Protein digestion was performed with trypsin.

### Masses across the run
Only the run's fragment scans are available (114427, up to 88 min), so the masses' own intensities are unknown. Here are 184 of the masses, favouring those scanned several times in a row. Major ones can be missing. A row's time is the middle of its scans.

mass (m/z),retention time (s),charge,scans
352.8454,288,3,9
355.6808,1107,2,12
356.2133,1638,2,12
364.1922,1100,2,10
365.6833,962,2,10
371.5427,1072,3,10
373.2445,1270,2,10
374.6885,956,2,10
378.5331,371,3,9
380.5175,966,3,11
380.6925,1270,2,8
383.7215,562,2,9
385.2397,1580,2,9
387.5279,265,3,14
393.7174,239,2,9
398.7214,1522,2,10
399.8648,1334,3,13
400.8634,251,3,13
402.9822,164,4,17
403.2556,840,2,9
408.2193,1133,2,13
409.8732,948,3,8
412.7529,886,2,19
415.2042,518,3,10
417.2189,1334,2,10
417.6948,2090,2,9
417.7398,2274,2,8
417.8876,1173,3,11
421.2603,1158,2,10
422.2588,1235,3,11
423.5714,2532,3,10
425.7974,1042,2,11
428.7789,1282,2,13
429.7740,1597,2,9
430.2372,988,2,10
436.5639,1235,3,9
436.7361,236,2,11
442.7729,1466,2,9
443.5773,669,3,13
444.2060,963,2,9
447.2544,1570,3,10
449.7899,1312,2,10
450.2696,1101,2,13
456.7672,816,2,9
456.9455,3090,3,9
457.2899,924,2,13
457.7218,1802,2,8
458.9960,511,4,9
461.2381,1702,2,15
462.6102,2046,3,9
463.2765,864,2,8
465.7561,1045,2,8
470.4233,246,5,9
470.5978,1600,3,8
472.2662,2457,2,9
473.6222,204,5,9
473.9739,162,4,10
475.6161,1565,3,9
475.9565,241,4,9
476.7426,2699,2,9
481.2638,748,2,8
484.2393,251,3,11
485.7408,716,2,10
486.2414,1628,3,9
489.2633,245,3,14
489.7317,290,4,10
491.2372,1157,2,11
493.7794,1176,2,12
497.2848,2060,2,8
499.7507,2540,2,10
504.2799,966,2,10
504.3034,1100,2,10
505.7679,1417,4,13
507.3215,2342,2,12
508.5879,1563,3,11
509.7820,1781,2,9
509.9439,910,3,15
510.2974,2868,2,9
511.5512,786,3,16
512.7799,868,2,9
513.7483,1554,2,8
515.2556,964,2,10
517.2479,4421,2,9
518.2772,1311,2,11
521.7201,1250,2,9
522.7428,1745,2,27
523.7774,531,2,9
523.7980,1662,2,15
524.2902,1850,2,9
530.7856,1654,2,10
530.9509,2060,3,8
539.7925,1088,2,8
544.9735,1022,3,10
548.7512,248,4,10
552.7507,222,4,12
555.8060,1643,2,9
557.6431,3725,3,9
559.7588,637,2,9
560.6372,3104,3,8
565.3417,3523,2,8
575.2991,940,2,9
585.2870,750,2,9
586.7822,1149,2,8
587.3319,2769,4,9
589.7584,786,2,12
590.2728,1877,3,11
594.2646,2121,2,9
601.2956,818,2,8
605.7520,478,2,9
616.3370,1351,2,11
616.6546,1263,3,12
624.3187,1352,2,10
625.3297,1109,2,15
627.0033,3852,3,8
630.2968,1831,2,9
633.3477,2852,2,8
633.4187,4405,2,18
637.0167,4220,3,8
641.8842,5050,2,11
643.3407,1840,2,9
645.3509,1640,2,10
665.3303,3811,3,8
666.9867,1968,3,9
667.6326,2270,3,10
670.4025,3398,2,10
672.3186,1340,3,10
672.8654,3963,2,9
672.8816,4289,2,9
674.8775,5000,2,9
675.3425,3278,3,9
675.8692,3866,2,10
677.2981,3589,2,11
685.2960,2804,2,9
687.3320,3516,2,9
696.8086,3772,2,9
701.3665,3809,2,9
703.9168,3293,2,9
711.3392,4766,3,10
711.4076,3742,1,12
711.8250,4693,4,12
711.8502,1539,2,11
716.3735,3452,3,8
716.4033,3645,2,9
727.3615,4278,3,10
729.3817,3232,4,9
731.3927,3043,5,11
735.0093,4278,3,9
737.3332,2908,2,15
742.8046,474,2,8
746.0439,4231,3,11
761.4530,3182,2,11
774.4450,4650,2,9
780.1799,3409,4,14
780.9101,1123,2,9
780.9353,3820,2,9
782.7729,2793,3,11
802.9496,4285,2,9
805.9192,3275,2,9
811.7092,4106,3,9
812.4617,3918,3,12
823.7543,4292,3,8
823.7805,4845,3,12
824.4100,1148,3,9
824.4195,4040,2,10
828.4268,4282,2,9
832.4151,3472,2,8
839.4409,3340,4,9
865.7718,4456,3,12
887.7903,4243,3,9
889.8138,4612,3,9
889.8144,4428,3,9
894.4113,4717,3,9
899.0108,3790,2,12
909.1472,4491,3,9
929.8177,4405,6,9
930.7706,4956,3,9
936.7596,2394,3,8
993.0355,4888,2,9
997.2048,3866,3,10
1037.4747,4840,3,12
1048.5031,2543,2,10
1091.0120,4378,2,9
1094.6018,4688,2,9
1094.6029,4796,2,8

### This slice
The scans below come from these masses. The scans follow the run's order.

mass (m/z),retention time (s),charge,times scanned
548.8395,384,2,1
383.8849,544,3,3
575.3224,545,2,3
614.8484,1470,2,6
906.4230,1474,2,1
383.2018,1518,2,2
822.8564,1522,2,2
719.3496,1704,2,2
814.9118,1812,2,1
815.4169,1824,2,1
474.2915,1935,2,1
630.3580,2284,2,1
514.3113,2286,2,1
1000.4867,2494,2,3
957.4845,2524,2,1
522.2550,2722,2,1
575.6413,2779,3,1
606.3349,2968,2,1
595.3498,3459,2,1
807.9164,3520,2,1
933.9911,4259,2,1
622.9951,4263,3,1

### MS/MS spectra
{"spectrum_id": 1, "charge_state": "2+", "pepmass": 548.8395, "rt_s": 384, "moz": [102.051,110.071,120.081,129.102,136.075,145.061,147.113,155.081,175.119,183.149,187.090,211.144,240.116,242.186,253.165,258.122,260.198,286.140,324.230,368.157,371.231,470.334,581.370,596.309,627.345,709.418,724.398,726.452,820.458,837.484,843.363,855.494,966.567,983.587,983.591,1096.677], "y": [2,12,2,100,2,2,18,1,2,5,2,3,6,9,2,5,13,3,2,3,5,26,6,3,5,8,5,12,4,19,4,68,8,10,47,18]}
ID: IKEQQPILK
Assignment confidence: secure
Fragment annotation: [(129.102, "y1-H2O+"), (147.113, "y1+"), (183.149, "PI-CO internal"), (211.144, "PI internal"), (242.186, "b2+"), (260.198, "y2+"), (324.230, "PIL internal"), (371.231, "b3+"), (470.334, "y4+"), (581.370, "y5-NH3+"), (627.345, "b5+"), (709.418, "y6-NH3+"), (724.398, "b6+"), (726.452, "y6+"), (820.458, "b7-NH3+"), (837.484, "b7+"), (855.494, "y7+"), (966.567, "y8-NH3+"), (983.587, "y8+"), (1096.677, "precursor+")]

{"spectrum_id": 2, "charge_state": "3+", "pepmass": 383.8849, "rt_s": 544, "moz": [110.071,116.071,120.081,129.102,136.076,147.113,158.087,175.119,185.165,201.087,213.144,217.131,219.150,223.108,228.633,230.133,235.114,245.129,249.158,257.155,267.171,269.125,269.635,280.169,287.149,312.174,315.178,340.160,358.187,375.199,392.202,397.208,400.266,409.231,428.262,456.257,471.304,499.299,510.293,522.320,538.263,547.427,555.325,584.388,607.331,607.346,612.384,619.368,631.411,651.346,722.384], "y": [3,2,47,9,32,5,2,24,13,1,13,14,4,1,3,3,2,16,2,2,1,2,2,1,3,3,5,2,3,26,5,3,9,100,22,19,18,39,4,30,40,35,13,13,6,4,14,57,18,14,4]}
ID: RGTIALYAER
Assignment confidence: secure
Fragment annotation: [(136.076, "imm. Y"), (175.119, "y1+"), (201.087, "AE internal"), (269.635, "y4++"), (315.178, "b3+"), (375.199, "y3+"), (400.266, "a4+"), (409.231, "y7-H2O++"), (428.262, "b4+"), (471.304, "a5+"), (499.299, "b5+"), (538.263, "y4+"), (584.388, "a6+"), (612.384, "b6+"), (651.346, "y5+"), (722.384, "y6+")]

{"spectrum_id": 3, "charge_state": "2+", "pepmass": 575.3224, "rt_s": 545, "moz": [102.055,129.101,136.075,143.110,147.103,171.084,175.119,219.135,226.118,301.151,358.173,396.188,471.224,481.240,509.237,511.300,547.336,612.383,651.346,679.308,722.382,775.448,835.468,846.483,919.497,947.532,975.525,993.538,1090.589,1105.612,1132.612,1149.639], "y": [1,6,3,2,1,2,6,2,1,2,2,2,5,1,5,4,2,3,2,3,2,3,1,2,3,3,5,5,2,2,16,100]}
Same neutral mass as scan 2, in a different charge state and at about the same time. Shared peaks include scan 2's b6+, y1+, y5+ and y6+.
ID: RGTIALYAER
Assignment confidence: secure
Fragment annotation: [(102.055, "imm. E"), (136.075, "imm. Y"), (175.119, "y1+"), (358.173, "y3-NH3+"), (612.383, "b6+"), (651.346, "y5+"), (722.382, "y6+"), (775.448, "b7+"), (835.468, "y7+"), (846.483, "b8+"), (919.497, "y8-NH3+"), (947.532, "a9+"), (975.525, "b9+"), (993.538, "y9+"), (1149.639, "precursor+")]

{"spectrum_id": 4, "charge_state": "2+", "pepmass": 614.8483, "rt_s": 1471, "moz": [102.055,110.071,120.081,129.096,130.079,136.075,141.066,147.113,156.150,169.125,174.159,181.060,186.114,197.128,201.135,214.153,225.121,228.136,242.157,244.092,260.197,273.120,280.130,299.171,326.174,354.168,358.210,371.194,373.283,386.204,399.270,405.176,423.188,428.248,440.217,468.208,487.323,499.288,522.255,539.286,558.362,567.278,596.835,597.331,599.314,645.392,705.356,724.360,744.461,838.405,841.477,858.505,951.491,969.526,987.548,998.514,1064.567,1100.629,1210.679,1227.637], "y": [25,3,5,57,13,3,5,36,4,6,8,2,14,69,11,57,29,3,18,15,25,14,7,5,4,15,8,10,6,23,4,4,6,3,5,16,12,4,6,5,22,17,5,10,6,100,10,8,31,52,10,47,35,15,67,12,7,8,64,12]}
ID: QLENVSANIIK
Assignment confidence: secure
Fragment annotation: [(102.055, "imm. E"), (147.113, "y1+"), (214.153, "a2+"), (225.121, "b2-NH3+"), (228.136, "NI internal"), (244.092, "EN internal"), (260.197, "y2+"), (273.120, "SAN internal"), (299.171, "ANI internal"), (354.168, "b3-NH3+"), (371.194, "b3+"), (373.283, "y3+"), (386.204, "SANI internal"), (468.208, "b4-NH3+"), (487.323, "y4+"), (558.362, "y5+"), (567.278, "b5-NH3+"), (645.392, "y6+"), (724.360, "b7-H2O+"), (744.461, "y7+"), (838.405, "b8-H2O+"), (841.477, "y8-NH3+"), (858.505, "y8+"), (951.491, "b9-H2O+"), (987.548, "y9+"), (1064.567, "b10-H2O+"), (1100.629, "y10+")]

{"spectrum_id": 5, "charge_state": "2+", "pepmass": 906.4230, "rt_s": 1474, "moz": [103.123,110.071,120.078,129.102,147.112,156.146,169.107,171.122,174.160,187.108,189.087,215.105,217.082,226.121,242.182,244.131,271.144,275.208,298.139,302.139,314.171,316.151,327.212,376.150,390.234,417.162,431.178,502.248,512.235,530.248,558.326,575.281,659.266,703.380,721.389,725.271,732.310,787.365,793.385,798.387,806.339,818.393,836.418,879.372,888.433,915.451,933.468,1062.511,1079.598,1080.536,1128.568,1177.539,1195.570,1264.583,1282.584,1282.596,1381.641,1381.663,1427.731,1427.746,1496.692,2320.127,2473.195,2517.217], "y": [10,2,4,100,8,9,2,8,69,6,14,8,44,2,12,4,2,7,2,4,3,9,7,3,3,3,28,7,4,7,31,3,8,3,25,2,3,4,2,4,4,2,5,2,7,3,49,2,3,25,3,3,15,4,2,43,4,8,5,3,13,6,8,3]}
ID: SEVDVSDFPDYPADKK
Assignment confidence: secure
Fragment annotation: [(129.102, "y1-H2O+"), (147.112, "y1+"), (187.108, "VS internal"), (189.087, "a2+"), (215.105, "VD internal"), (217.082, "b2+"), (244.131, "DK internal"), (275.208, "y2+"), (298.139, "b3-H2O+"), (314.171, "VDV internal"), (316.151, "b3+"), (376.150, "PDY internal"), (390.234, "y3+"), (417.162, "DVSD internal"), (431.178, "b4+"), (502.248, "a5+"), (512.235, "b5-H2O+"), (530.248, "b5+"), (558.326, "y5+"), (659.266, "PDYPAD internal"), (703.380, "y6-H2O+"), (721.389, "y6+"), (732.310, "b7+"), (798.387, "y14++"), (836.418, "y7+"), (879.372, "b8+"), (915.451, "y8-H2O+"), (933.468, "y8+"), (1080.536, "y9+"), (1195.570, "y10+"), (1264.583, "y11-H2O+"), (1282.596, "y11+"), (1381.663, "y12+"), (1496.692, "y13+")]

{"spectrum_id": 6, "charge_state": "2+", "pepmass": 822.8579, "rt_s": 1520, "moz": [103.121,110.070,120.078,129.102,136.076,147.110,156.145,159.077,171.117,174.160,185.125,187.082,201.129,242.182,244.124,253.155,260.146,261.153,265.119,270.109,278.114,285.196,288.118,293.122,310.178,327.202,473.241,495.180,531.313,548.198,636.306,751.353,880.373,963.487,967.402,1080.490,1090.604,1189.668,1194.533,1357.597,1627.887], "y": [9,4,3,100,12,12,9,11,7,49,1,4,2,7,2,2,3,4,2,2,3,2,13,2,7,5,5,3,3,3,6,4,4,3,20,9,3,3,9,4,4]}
ID: TGEYNLSEDYYYK
Assignment confidence: secure
Fragment annotation: [(129.102, "y1-H2O+"), (136.076, "imm. Y"), (159.077, "b2+"), (270.109, "b3-H2O+"), (288.118, "b3+"), (310.178, "y2+"), (473.241, "y3+"), (548.198, "b5-NH3+"), (636.306, "y4+"), (880.373, "y6+"), (967.402, "y7+"), (1080.490, "y8+"), (1194.533, "y9+"), (1357.597, "y10+")]

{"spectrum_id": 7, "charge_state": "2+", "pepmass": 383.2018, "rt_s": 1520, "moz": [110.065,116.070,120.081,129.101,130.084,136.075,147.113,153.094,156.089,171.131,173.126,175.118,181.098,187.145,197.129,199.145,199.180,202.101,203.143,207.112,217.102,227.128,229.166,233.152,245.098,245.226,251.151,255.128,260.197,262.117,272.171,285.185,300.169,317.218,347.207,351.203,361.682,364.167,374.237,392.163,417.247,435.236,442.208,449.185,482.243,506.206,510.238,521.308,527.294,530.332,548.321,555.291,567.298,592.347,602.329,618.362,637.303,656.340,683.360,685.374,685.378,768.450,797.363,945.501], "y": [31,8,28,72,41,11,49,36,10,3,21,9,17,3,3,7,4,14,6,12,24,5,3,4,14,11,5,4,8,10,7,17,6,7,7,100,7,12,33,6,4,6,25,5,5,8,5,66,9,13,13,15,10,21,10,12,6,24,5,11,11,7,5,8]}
ID: (+26)-M(ox)AFGGLK
Assignment confidence: probable
Fragment annotation: [(120.081, "imm. F"), (129.101, "y1-H2O+"), (130.084, "y1-NH3+"), (147.113, "y1+"), (181.098, "b2-CH4SO+"), (217.102, "a2+"), (245.098, "b2+"), (260.197, "y2+"), (262.117, "FGG internal"), (317.218, "y3+"), (351.203, "precursor-CH4SO++"), (364.167, "a3+"), (374.237, "y4+"), (392.163, "b3+"), (442.208, "b5-CH4SO+"), (449.185, "b4+"), (506.206, "b5+"), (521.308, "y5+"), (555.291, "b6-CH4SO+"), (592.347, "y6+")]

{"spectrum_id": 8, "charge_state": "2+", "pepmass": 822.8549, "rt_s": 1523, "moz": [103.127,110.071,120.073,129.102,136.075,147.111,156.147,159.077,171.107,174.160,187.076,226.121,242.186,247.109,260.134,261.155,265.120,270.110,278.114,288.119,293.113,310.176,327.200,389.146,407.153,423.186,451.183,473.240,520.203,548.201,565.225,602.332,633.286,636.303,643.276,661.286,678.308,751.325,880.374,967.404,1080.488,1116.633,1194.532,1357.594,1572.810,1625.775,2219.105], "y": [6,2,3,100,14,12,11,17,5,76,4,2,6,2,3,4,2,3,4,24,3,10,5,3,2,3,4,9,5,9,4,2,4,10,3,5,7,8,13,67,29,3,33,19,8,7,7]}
The same precursor as scan 6 and at about the same time. Recurring here: scan 6's y2+, y3+, y4+, y6+, y7+, y8+, y9+ and y10+.
ID: TGEYNLSEDYYYK
Assignment confidence: secure
Fragment annotation: [(129.102, "y1-H2O+"), (136.075, "imm. Y"), (147.111, "y1+"), (159.077, "b2+"), (265.120, "EY-CO internal"), (270.110, "b3-H2O+"), (278.114, "YN internal"), (288.119, "b3+"), (293.113, "EY internal"), (310.176, "y2+"), (389.146, "EYN-H2O internal"), (407.153, "EYN internal"), (423.186, "a4+"), (451.183, "b4+"), (473.240, "y3+"), (548.201, "b5-NH3+"), (565.225, "b5+"), (636.303, "y4+"), (661.286, "b6-NH3+"), (678.308, "b6+"), (751.325, "y5+"), (880.374, "y6+"), (967.404, "y7+"), (1080.488, "y8+"), (1194.532, "y9+"), (1357.594, "y10+")]

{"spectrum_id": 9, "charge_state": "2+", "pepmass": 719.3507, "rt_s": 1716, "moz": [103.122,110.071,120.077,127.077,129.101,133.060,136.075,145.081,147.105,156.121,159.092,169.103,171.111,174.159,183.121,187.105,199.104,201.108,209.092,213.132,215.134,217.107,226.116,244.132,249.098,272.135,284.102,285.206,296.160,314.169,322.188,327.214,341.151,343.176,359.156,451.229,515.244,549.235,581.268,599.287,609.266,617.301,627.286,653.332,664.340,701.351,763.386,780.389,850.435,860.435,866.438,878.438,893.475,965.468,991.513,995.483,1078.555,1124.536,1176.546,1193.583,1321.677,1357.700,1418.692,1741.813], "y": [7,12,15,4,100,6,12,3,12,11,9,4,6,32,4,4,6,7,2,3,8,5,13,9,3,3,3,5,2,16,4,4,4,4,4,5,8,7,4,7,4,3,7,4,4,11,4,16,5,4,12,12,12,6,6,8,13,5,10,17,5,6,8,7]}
ID: DKDGQITLDEFR via the M+1 peak
Assignment confidence: probable
Fragment annotation: [(226.116, "b2-H2O+"), (244.132, "b2+"), (322.188, "y2+"), (359.156, "b3+"), (451.229, "y3+"), (549.235, "y4-NH3+"), (780.389, "y6+"), (893.475, "y7+"), (1078.555, "y9+"), (1176.546, "y10-NH3+"), (1193.583, "y10+"), (1321.677, "y11+")]

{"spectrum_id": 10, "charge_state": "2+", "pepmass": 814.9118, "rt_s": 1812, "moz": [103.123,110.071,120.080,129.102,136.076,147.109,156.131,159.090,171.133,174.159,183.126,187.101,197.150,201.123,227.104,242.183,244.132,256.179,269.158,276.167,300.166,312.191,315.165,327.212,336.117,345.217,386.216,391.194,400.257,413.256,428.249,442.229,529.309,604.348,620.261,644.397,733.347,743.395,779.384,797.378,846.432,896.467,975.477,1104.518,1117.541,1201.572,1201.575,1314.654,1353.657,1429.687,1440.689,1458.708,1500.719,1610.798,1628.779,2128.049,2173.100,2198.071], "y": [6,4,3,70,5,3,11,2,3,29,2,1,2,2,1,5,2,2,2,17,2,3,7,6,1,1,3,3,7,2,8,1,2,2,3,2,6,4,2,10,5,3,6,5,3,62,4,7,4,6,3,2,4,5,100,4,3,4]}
ID: KADLPEEILNDDTR
Assignment confidence: secure
Fragment annotation: [(276.167, "y2+"), (315.165, "b3+"), (391.194, "y3+"), (400.257, "a4+"), (428.249, "b4+"), (620.261, "y5+"), (733.347, "y6+"), (846.432, "y7+"), (896.467, "b8+"), (975.477, "y8+"), (1104.518, "y9+"), (1201.572, "y10+"), (1314.654, "y11+"), (1353.657, "b12+"), (1429.687, "y12+"), (1500.719, "y13+")]

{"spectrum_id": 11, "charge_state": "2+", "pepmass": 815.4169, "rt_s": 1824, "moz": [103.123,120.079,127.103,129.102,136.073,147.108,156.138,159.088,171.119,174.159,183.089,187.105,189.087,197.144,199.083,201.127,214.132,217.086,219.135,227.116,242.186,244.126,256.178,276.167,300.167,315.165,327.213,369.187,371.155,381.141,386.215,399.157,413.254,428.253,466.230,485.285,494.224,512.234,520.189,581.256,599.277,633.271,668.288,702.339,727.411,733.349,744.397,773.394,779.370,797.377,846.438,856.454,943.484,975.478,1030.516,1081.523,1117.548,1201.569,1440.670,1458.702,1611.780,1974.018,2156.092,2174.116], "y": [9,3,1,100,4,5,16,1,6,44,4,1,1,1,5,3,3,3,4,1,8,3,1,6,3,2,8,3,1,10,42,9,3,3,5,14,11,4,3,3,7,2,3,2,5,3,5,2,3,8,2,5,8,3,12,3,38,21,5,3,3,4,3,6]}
ID: KADLPEEILNDDTR via the M+1 peak
Assignment confidence: favoured
Fragment annotation: [(276.167, "y2+"), (315.165, "b3+"), (428.253, "b4+"), (733.349, "y6+"), (846.438, "y7+"), (975.478, "y8+"), (1201.569, "y10+")]

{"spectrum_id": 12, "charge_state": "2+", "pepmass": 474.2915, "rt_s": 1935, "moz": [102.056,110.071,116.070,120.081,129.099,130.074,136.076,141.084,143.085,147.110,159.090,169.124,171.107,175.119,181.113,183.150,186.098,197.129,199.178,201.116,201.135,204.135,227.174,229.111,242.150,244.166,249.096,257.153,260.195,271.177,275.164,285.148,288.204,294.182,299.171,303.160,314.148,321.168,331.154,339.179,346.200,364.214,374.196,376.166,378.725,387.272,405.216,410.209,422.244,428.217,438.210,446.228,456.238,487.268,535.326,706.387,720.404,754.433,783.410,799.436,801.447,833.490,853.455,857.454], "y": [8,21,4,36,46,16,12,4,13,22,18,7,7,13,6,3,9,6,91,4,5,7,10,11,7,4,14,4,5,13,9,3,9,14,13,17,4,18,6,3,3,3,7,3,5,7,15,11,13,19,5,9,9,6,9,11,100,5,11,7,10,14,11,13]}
ID: LIGGAIQFK via the M+1 peak
Assignment confidence: secure
Fragment annotation: [(120.081, "imm. F"), (147.110, "y1+"), (199.178, "a2+"), (227.174, "b2+"), (242.150, "GAI internal"), (294.182, "y2+"), (299.171, "IGGA internal"), (405.216, "y3-NH3+"), (422.244, "y3+"), (535.326, "y4+"), (720.404, "y7+"), (833.490, "y8+")]

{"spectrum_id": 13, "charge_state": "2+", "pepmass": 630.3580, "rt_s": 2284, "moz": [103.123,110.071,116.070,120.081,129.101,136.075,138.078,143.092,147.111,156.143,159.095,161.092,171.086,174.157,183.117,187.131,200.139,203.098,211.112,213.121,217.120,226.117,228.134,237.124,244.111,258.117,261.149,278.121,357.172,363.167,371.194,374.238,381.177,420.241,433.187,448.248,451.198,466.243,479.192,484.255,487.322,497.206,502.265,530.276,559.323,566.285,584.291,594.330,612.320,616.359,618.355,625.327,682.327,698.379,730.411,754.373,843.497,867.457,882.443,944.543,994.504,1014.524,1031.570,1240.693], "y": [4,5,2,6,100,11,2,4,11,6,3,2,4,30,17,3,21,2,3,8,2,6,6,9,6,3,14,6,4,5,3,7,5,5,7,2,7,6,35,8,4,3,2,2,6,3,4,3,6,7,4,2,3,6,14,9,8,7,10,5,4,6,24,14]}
ID: QVSTLNELLNK via the M+1 peak
Assignment confidence: secure
Fragment annotation: [(129.101, "y1-H2O+"), (147.111, "y1+"), (200.139, "a2+"), (228.134, "b2+"), (374.238, "y3+"), (487.322, "y4+"), (616.359, "y5+"), (625.327, "b6-H2O+"), (730.411, "y6+"), (754.373, "b7-H2O+"), (843.497, "y7+"), (867.457, "b8-H2O+"), (944.543, "y8+"), (1031.570, "y9+")]

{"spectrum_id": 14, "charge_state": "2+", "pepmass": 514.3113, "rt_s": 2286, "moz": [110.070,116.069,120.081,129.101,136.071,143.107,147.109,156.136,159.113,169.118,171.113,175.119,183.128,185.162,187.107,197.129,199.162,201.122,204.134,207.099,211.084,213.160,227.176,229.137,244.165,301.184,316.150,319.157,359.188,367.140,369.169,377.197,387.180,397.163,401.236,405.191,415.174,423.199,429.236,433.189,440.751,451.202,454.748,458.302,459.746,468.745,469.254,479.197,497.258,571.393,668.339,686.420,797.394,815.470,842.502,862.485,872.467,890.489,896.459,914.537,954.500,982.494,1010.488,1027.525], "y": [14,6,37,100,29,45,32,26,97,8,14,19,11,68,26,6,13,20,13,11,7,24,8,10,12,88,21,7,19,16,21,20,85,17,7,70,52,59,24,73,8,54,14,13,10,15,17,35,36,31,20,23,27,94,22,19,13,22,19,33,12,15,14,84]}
ID: IVEDLGIIR
Assignment confidence: probable
Fragment annotation: [(175.119, "y1+"), (185.162, "a2+"), (213.160, "b2+"), (571.393, "y5+"), (686.420, "y6+"), (815.470, "y7+"), (914.537, "y8+")]

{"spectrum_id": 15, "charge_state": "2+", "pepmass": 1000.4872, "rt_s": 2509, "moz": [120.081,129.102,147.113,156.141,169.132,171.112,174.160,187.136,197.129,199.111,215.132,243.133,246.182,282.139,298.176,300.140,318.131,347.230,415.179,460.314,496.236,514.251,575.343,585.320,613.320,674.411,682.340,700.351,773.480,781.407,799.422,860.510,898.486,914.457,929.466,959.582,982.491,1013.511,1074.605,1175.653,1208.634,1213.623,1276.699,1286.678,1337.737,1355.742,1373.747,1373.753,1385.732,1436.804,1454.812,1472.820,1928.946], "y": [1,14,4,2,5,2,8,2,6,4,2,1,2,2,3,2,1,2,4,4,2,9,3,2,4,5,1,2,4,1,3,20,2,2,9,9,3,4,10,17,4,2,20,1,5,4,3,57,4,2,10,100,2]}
ID: no reliable match

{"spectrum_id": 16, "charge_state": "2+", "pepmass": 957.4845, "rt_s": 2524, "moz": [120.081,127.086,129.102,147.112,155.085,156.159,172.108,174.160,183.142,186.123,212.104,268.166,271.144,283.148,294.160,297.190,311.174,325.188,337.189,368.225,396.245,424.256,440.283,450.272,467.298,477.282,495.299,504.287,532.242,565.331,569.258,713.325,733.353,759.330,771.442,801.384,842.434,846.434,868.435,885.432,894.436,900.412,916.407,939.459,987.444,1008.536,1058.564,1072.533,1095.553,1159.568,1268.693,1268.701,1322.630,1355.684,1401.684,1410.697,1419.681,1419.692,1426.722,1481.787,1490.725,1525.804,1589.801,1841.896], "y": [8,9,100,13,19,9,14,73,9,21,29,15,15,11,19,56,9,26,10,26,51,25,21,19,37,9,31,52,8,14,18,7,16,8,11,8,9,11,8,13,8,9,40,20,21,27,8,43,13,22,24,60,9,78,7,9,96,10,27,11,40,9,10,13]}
ID: GPGLVAPYSPEINDPIM(ox)K
Assignment confidence: secure
Fragment annotation: [(127.086, "a2+"), (129.102, "y1-H2O+"), (147.112, "y1+"), (155.085, "b2+"), (212.104, "b3+"), (268.166, "PGL internal"), (297.190, "a4+"), (325.188, "b4+"), (424.256, "b5+"), (467.298, "a6+"), (477.282, "b6-H2O+"), (495.299, "b6+"), (504.287, "y4+"), (569.258, "PEIND internal"), (733.353, "y6+"), (842.434, "b9+"), (846.434, "y7+"), (1008.536, "y9-CH4SO+"), (1072.533, "y9+"), (1159.568, "y10+"), (1322.630, "y11+"), (1355.684, "y12-CH4SO+"), (1401.684, "y12-H2O+"), (1410.697, "b14+"), (1419.681, "y12+"), (1426.722, "y13-CH4SO+"), (1490.725, "y13+"), (1589.801, "y14+")]

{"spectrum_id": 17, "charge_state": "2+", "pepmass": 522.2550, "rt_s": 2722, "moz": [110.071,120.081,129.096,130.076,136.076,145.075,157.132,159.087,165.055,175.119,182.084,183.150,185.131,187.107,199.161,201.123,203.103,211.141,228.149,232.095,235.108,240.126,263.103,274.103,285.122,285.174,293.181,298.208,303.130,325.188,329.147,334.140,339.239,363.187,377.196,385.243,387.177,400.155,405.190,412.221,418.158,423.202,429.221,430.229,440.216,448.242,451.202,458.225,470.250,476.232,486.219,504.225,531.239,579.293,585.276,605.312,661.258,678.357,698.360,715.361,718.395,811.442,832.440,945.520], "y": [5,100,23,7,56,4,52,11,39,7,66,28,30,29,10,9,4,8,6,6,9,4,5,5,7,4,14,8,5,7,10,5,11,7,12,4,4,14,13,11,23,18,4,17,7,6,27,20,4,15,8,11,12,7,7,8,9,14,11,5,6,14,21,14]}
ID: AIISGSADFY
Assignment confidence: secure
Fragment annotation: [(120.081, "imm. F"), (136.076, "imm. Y"), (157.132, "a2+"), (182.084, "y1+"), (185.131, "b2+"), (274.103, "SAD internal"), (298.208, "b3+"), (303.130, "SGSA internal"), (329.147, "y2+"), (334.140, "ADF internal"), (385.243, "b4+"), (715.361, "b8+")]

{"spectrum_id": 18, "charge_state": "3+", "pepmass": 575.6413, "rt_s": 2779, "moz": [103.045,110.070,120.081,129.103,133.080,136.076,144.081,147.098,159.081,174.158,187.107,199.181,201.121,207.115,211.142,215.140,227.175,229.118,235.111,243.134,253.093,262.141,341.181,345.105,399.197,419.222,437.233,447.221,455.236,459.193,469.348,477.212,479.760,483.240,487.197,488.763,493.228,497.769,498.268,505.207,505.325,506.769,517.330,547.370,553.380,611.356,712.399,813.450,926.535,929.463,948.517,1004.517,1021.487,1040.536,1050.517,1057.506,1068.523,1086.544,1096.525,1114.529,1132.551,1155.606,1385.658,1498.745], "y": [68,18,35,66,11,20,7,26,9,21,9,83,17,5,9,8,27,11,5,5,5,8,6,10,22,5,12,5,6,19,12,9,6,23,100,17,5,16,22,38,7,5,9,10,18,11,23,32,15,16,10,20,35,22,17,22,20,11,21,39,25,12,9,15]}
ID: LILDDGGDLTTLVHDK
Assignment confidence: secure
Fragment annotation: [(110.070, "imm. H"), (129.103, "y1-H2O+"), (199.181, "a2+"), (227.175, "b2+"), (262.141, "y2+"), (345.105, "DDGG internal"), (399.197, "y3+"), (498.268, "y4+"), (611.356, "y5+"), (712.399, "y6+"), (813.450, "y7+"), (926.535, "y8+"), (1155.606, "y11+"), (1385.658, "y13+"), (1498.745, "y14+")]

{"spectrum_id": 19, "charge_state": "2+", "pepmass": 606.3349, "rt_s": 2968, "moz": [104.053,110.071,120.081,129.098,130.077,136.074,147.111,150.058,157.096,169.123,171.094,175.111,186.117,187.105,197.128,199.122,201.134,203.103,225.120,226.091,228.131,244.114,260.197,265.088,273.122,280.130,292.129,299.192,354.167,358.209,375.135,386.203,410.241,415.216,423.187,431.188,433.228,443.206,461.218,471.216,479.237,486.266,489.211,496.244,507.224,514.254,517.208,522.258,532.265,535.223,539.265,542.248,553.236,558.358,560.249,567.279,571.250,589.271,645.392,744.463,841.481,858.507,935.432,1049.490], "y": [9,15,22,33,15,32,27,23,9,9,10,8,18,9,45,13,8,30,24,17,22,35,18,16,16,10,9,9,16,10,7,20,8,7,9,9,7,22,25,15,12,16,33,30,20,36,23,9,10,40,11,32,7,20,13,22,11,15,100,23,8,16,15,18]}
Against scan 4, the neutral mass is about 17.03 Da lighter. The peaks in common include scan 4's y1+, y2+, y5+, y6+, y7+ and y8+. Shifted by that mass: scan 4's b3+ to 354.167.
ID: (pyro)-QLENVSANIIK
Assignment confidence: secure
Fragment annotation: [(147.111, "y1+"), (197.128, "a2+"), (225.120, "b2+"), (260.197, "y2+"), (354.167, "b3+"), (386.203, "SANI internal"), (558.358, "y5+"), (567.279, "b5+"), (645.392, "y6+"), (744.463, "y7+"), (841.481, "y8-NH3+"), (858.507, "y8+"), (935.432, "b9-NH3+")]

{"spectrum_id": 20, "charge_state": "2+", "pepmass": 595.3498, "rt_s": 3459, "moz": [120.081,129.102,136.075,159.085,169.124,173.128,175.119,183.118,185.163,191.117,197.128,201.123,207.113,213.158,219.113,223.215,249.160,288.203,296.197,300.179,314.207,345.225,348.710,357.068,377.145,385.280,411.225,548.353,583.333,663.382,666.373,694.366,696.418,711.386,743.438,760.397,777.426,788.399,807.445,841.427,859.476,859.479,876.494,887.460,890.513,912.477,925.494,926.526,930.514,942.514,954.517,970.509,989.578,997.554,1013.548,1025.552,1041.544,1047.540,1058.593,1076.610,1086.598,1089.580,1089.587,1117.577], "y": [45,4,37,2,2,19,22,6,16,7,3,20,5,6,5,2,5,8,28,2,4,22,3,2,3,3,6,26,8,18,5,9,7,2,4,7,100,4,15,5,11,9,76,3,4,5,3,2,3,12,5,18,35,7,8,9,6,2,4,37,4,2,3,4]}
ID: LSLVNDFIIR
Assignment confidence: secure
Fragment annotation: [(120.081, "imm. F"), (173.128, "a2+"), (175.119, "y1+"), (185.163, "LV-CO internal"), (201.123, "b2+"), (213.158, "LV internal"), (288.203, "y2+"), (296.197, "b3-H2O+"), (314.207, "b3+"), (377.145, "NDF internal"), (548.353, "y4+"), (663.382, "y5+"), (760.397, "y6-NH3+"), (777.426, "y6+"), (876.494, "y7+"), (989.578, "y8+"), (1058.593, "y9-H2O+"), (1076.610, "y9+")]

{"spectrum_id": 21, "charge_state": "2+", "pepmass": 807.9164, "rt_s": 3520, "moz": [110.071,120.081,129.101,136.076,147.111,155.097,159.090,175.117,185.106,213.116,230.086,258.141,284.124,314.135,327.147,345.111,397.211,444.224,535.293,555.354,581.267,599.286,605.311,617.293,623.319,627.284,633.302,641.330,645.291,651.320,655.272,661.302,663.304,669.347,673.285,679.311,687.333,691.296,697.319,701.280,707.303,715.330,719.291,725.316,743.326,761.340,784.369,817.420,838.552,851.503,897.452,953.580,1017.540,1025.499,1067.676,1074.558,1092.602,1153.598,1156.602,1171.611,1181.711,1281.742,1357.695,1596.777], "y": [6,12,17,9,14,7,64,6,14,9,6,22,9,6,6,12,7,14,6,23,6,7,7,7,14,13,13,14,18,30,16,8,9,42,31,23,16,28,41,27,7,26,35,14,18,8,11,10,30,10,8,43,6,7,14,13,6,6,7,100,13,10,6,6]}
ID: TGVWPGSINEWLQK
Assignment confidence: probable
Fragment annotation: [(129.101, "y1-H2O+"), (147.111, "y1+"), (159.090, "imm. W"), (258.141, "b3+"), (444.224, "b4+"), (817.420, "y6+"), (1017.540, "y8+"), (1074.558, "y9+"), (1153.598, "y10-H2O+"), (1171.611, "y10+"), (1357.695, "y11+")]

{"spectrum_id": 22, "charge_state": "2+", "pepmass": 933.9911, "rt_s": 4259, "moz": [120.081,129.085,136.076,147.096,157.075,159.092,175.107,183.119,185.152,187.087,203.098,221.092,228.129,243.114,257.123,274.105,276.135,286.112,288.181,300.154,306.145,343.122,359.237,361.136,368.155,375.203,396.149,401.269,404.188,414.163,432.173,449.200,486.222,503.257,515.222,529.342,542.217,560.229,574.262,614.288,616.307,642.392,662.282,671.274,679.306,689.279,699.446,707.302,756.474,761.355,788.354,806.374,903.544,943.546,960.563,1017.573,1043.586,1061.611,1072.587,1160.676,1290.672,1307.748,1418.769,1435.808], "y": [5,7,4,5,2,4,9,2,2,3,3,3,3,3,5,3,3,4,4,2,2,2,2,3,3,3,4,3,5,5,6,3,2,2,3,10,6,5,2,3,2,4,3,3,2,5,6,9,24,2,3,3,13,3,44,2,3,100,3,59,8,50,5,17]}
ID: SSEGAQFVTGFGGIGALLR
Assignment confidence: secure
Fragment annotation: [(120.081, "imm. F"), (257.123, "GAQ internal"), (274.105, "SEG internal"), (276.135, "QF internal"), (306.145, "TGF internal"), (343.122, "b4-H2O+"), (361.136, "b4+"), (375.203, "QFV internal"), (414.163, "b5-H2O+"), (432.173, "b5+"), (529.342, "y5+"), (542.217, "b6-H2O+"), (560.229, "b6+"), (679.306, "a7+"), (699.446, "y7+"), (707.302, "b7+"), (756.474, "y8+"), (788.354, "b8-H2O+"), (806.374, "b8+"), (903.544, "y9+"), (943.546, "y10-NH3+"), (960.563, "y10+"), (1061.611, "y11+"), (1160.676, "y12+"), (1307.748, "y13+"), (1418.769, "y14-NH3+"), (1435.808, "y14+")]

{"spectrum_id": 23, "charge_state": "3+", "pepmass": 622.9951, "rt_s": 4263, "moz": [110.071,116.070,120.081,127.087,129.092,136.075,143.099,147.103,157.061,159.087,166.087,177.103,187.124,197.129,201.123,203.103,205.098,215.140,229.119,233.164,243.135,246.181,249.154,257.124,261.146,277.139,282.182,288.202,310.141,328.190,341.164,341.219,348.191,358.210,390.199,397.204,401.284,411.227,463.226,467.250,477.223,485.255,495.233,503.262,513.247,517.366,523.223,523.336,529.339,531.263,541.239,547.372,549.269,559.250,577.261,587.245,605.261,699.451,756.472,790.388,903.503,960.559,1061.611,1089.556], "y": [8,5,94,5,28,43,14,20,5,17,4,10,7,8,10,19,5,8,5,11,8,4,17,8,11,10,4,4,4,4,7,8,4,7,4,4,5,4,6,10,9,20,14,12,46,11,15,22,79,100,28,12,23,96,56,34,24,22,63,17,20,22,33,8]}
Same neutral mass as scan 22, in a different charge state and at about the same time. Shared peaks include scan 22's y5+, y7+, y8+, y10+ and y11+.
ID: SSEGAQFVTGFGGIGALLR
Assignment confidence: probable
Fragment annotation: [(120.081, "imm. F"), (157.061, "b2-H2O+"), (257.124, "GAQ internal"), (288.202, "y2+"), (348.191, "FVT internal"), (401.284, "y3+"), (529.339, "y5+"), (699.451, "y7+"), (756.472, "y8+"), (960.559, "y10+"), (1061.611, "y11+")]

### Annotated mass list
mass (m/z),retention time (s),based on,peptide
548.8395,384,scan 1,IKEQQPILK
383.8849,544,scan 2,RGTIALYAER
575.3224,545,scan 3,RGTIALYAER
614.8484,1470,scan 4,QLENVSANIIK
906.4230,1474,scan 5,SEVDVSDFPDYPADKK
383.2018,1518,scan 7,(+26)-M(ox)AFGGLK
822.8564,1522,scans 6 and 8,TGEYNLSEDYYYK
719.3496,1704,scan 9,DKDGQITLDEFR via the M+1 peak
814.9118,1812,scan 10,KADLPEEILNDDTR
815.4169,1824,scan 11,KADLPEEILNDDTR via the M+1 peak (uncertain)
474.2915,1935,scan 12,LIGGAIQFK via the M+1 peak
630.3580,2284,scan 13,QVSTLNELLNK via the M+1 peak
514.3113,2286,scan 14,IVEDLGIIR
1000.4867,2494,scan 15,unknown
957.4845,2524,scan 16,GPGLVAPYSPEINDPIM(ox)K
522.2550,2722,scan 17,AIISGSADFY
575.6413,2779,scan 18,LILDDGGDLTTLVHDK
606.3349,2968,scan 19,(pyro)-QLENVSANIIK
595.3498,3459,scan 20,LSLVNDFIIR
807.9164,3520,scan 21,TGVWPGSINEWLQK
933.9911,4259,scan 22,SSEGAQFVTGFGGIGALLR
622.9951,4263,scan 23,SSEGAQFVTGFGGIGALLR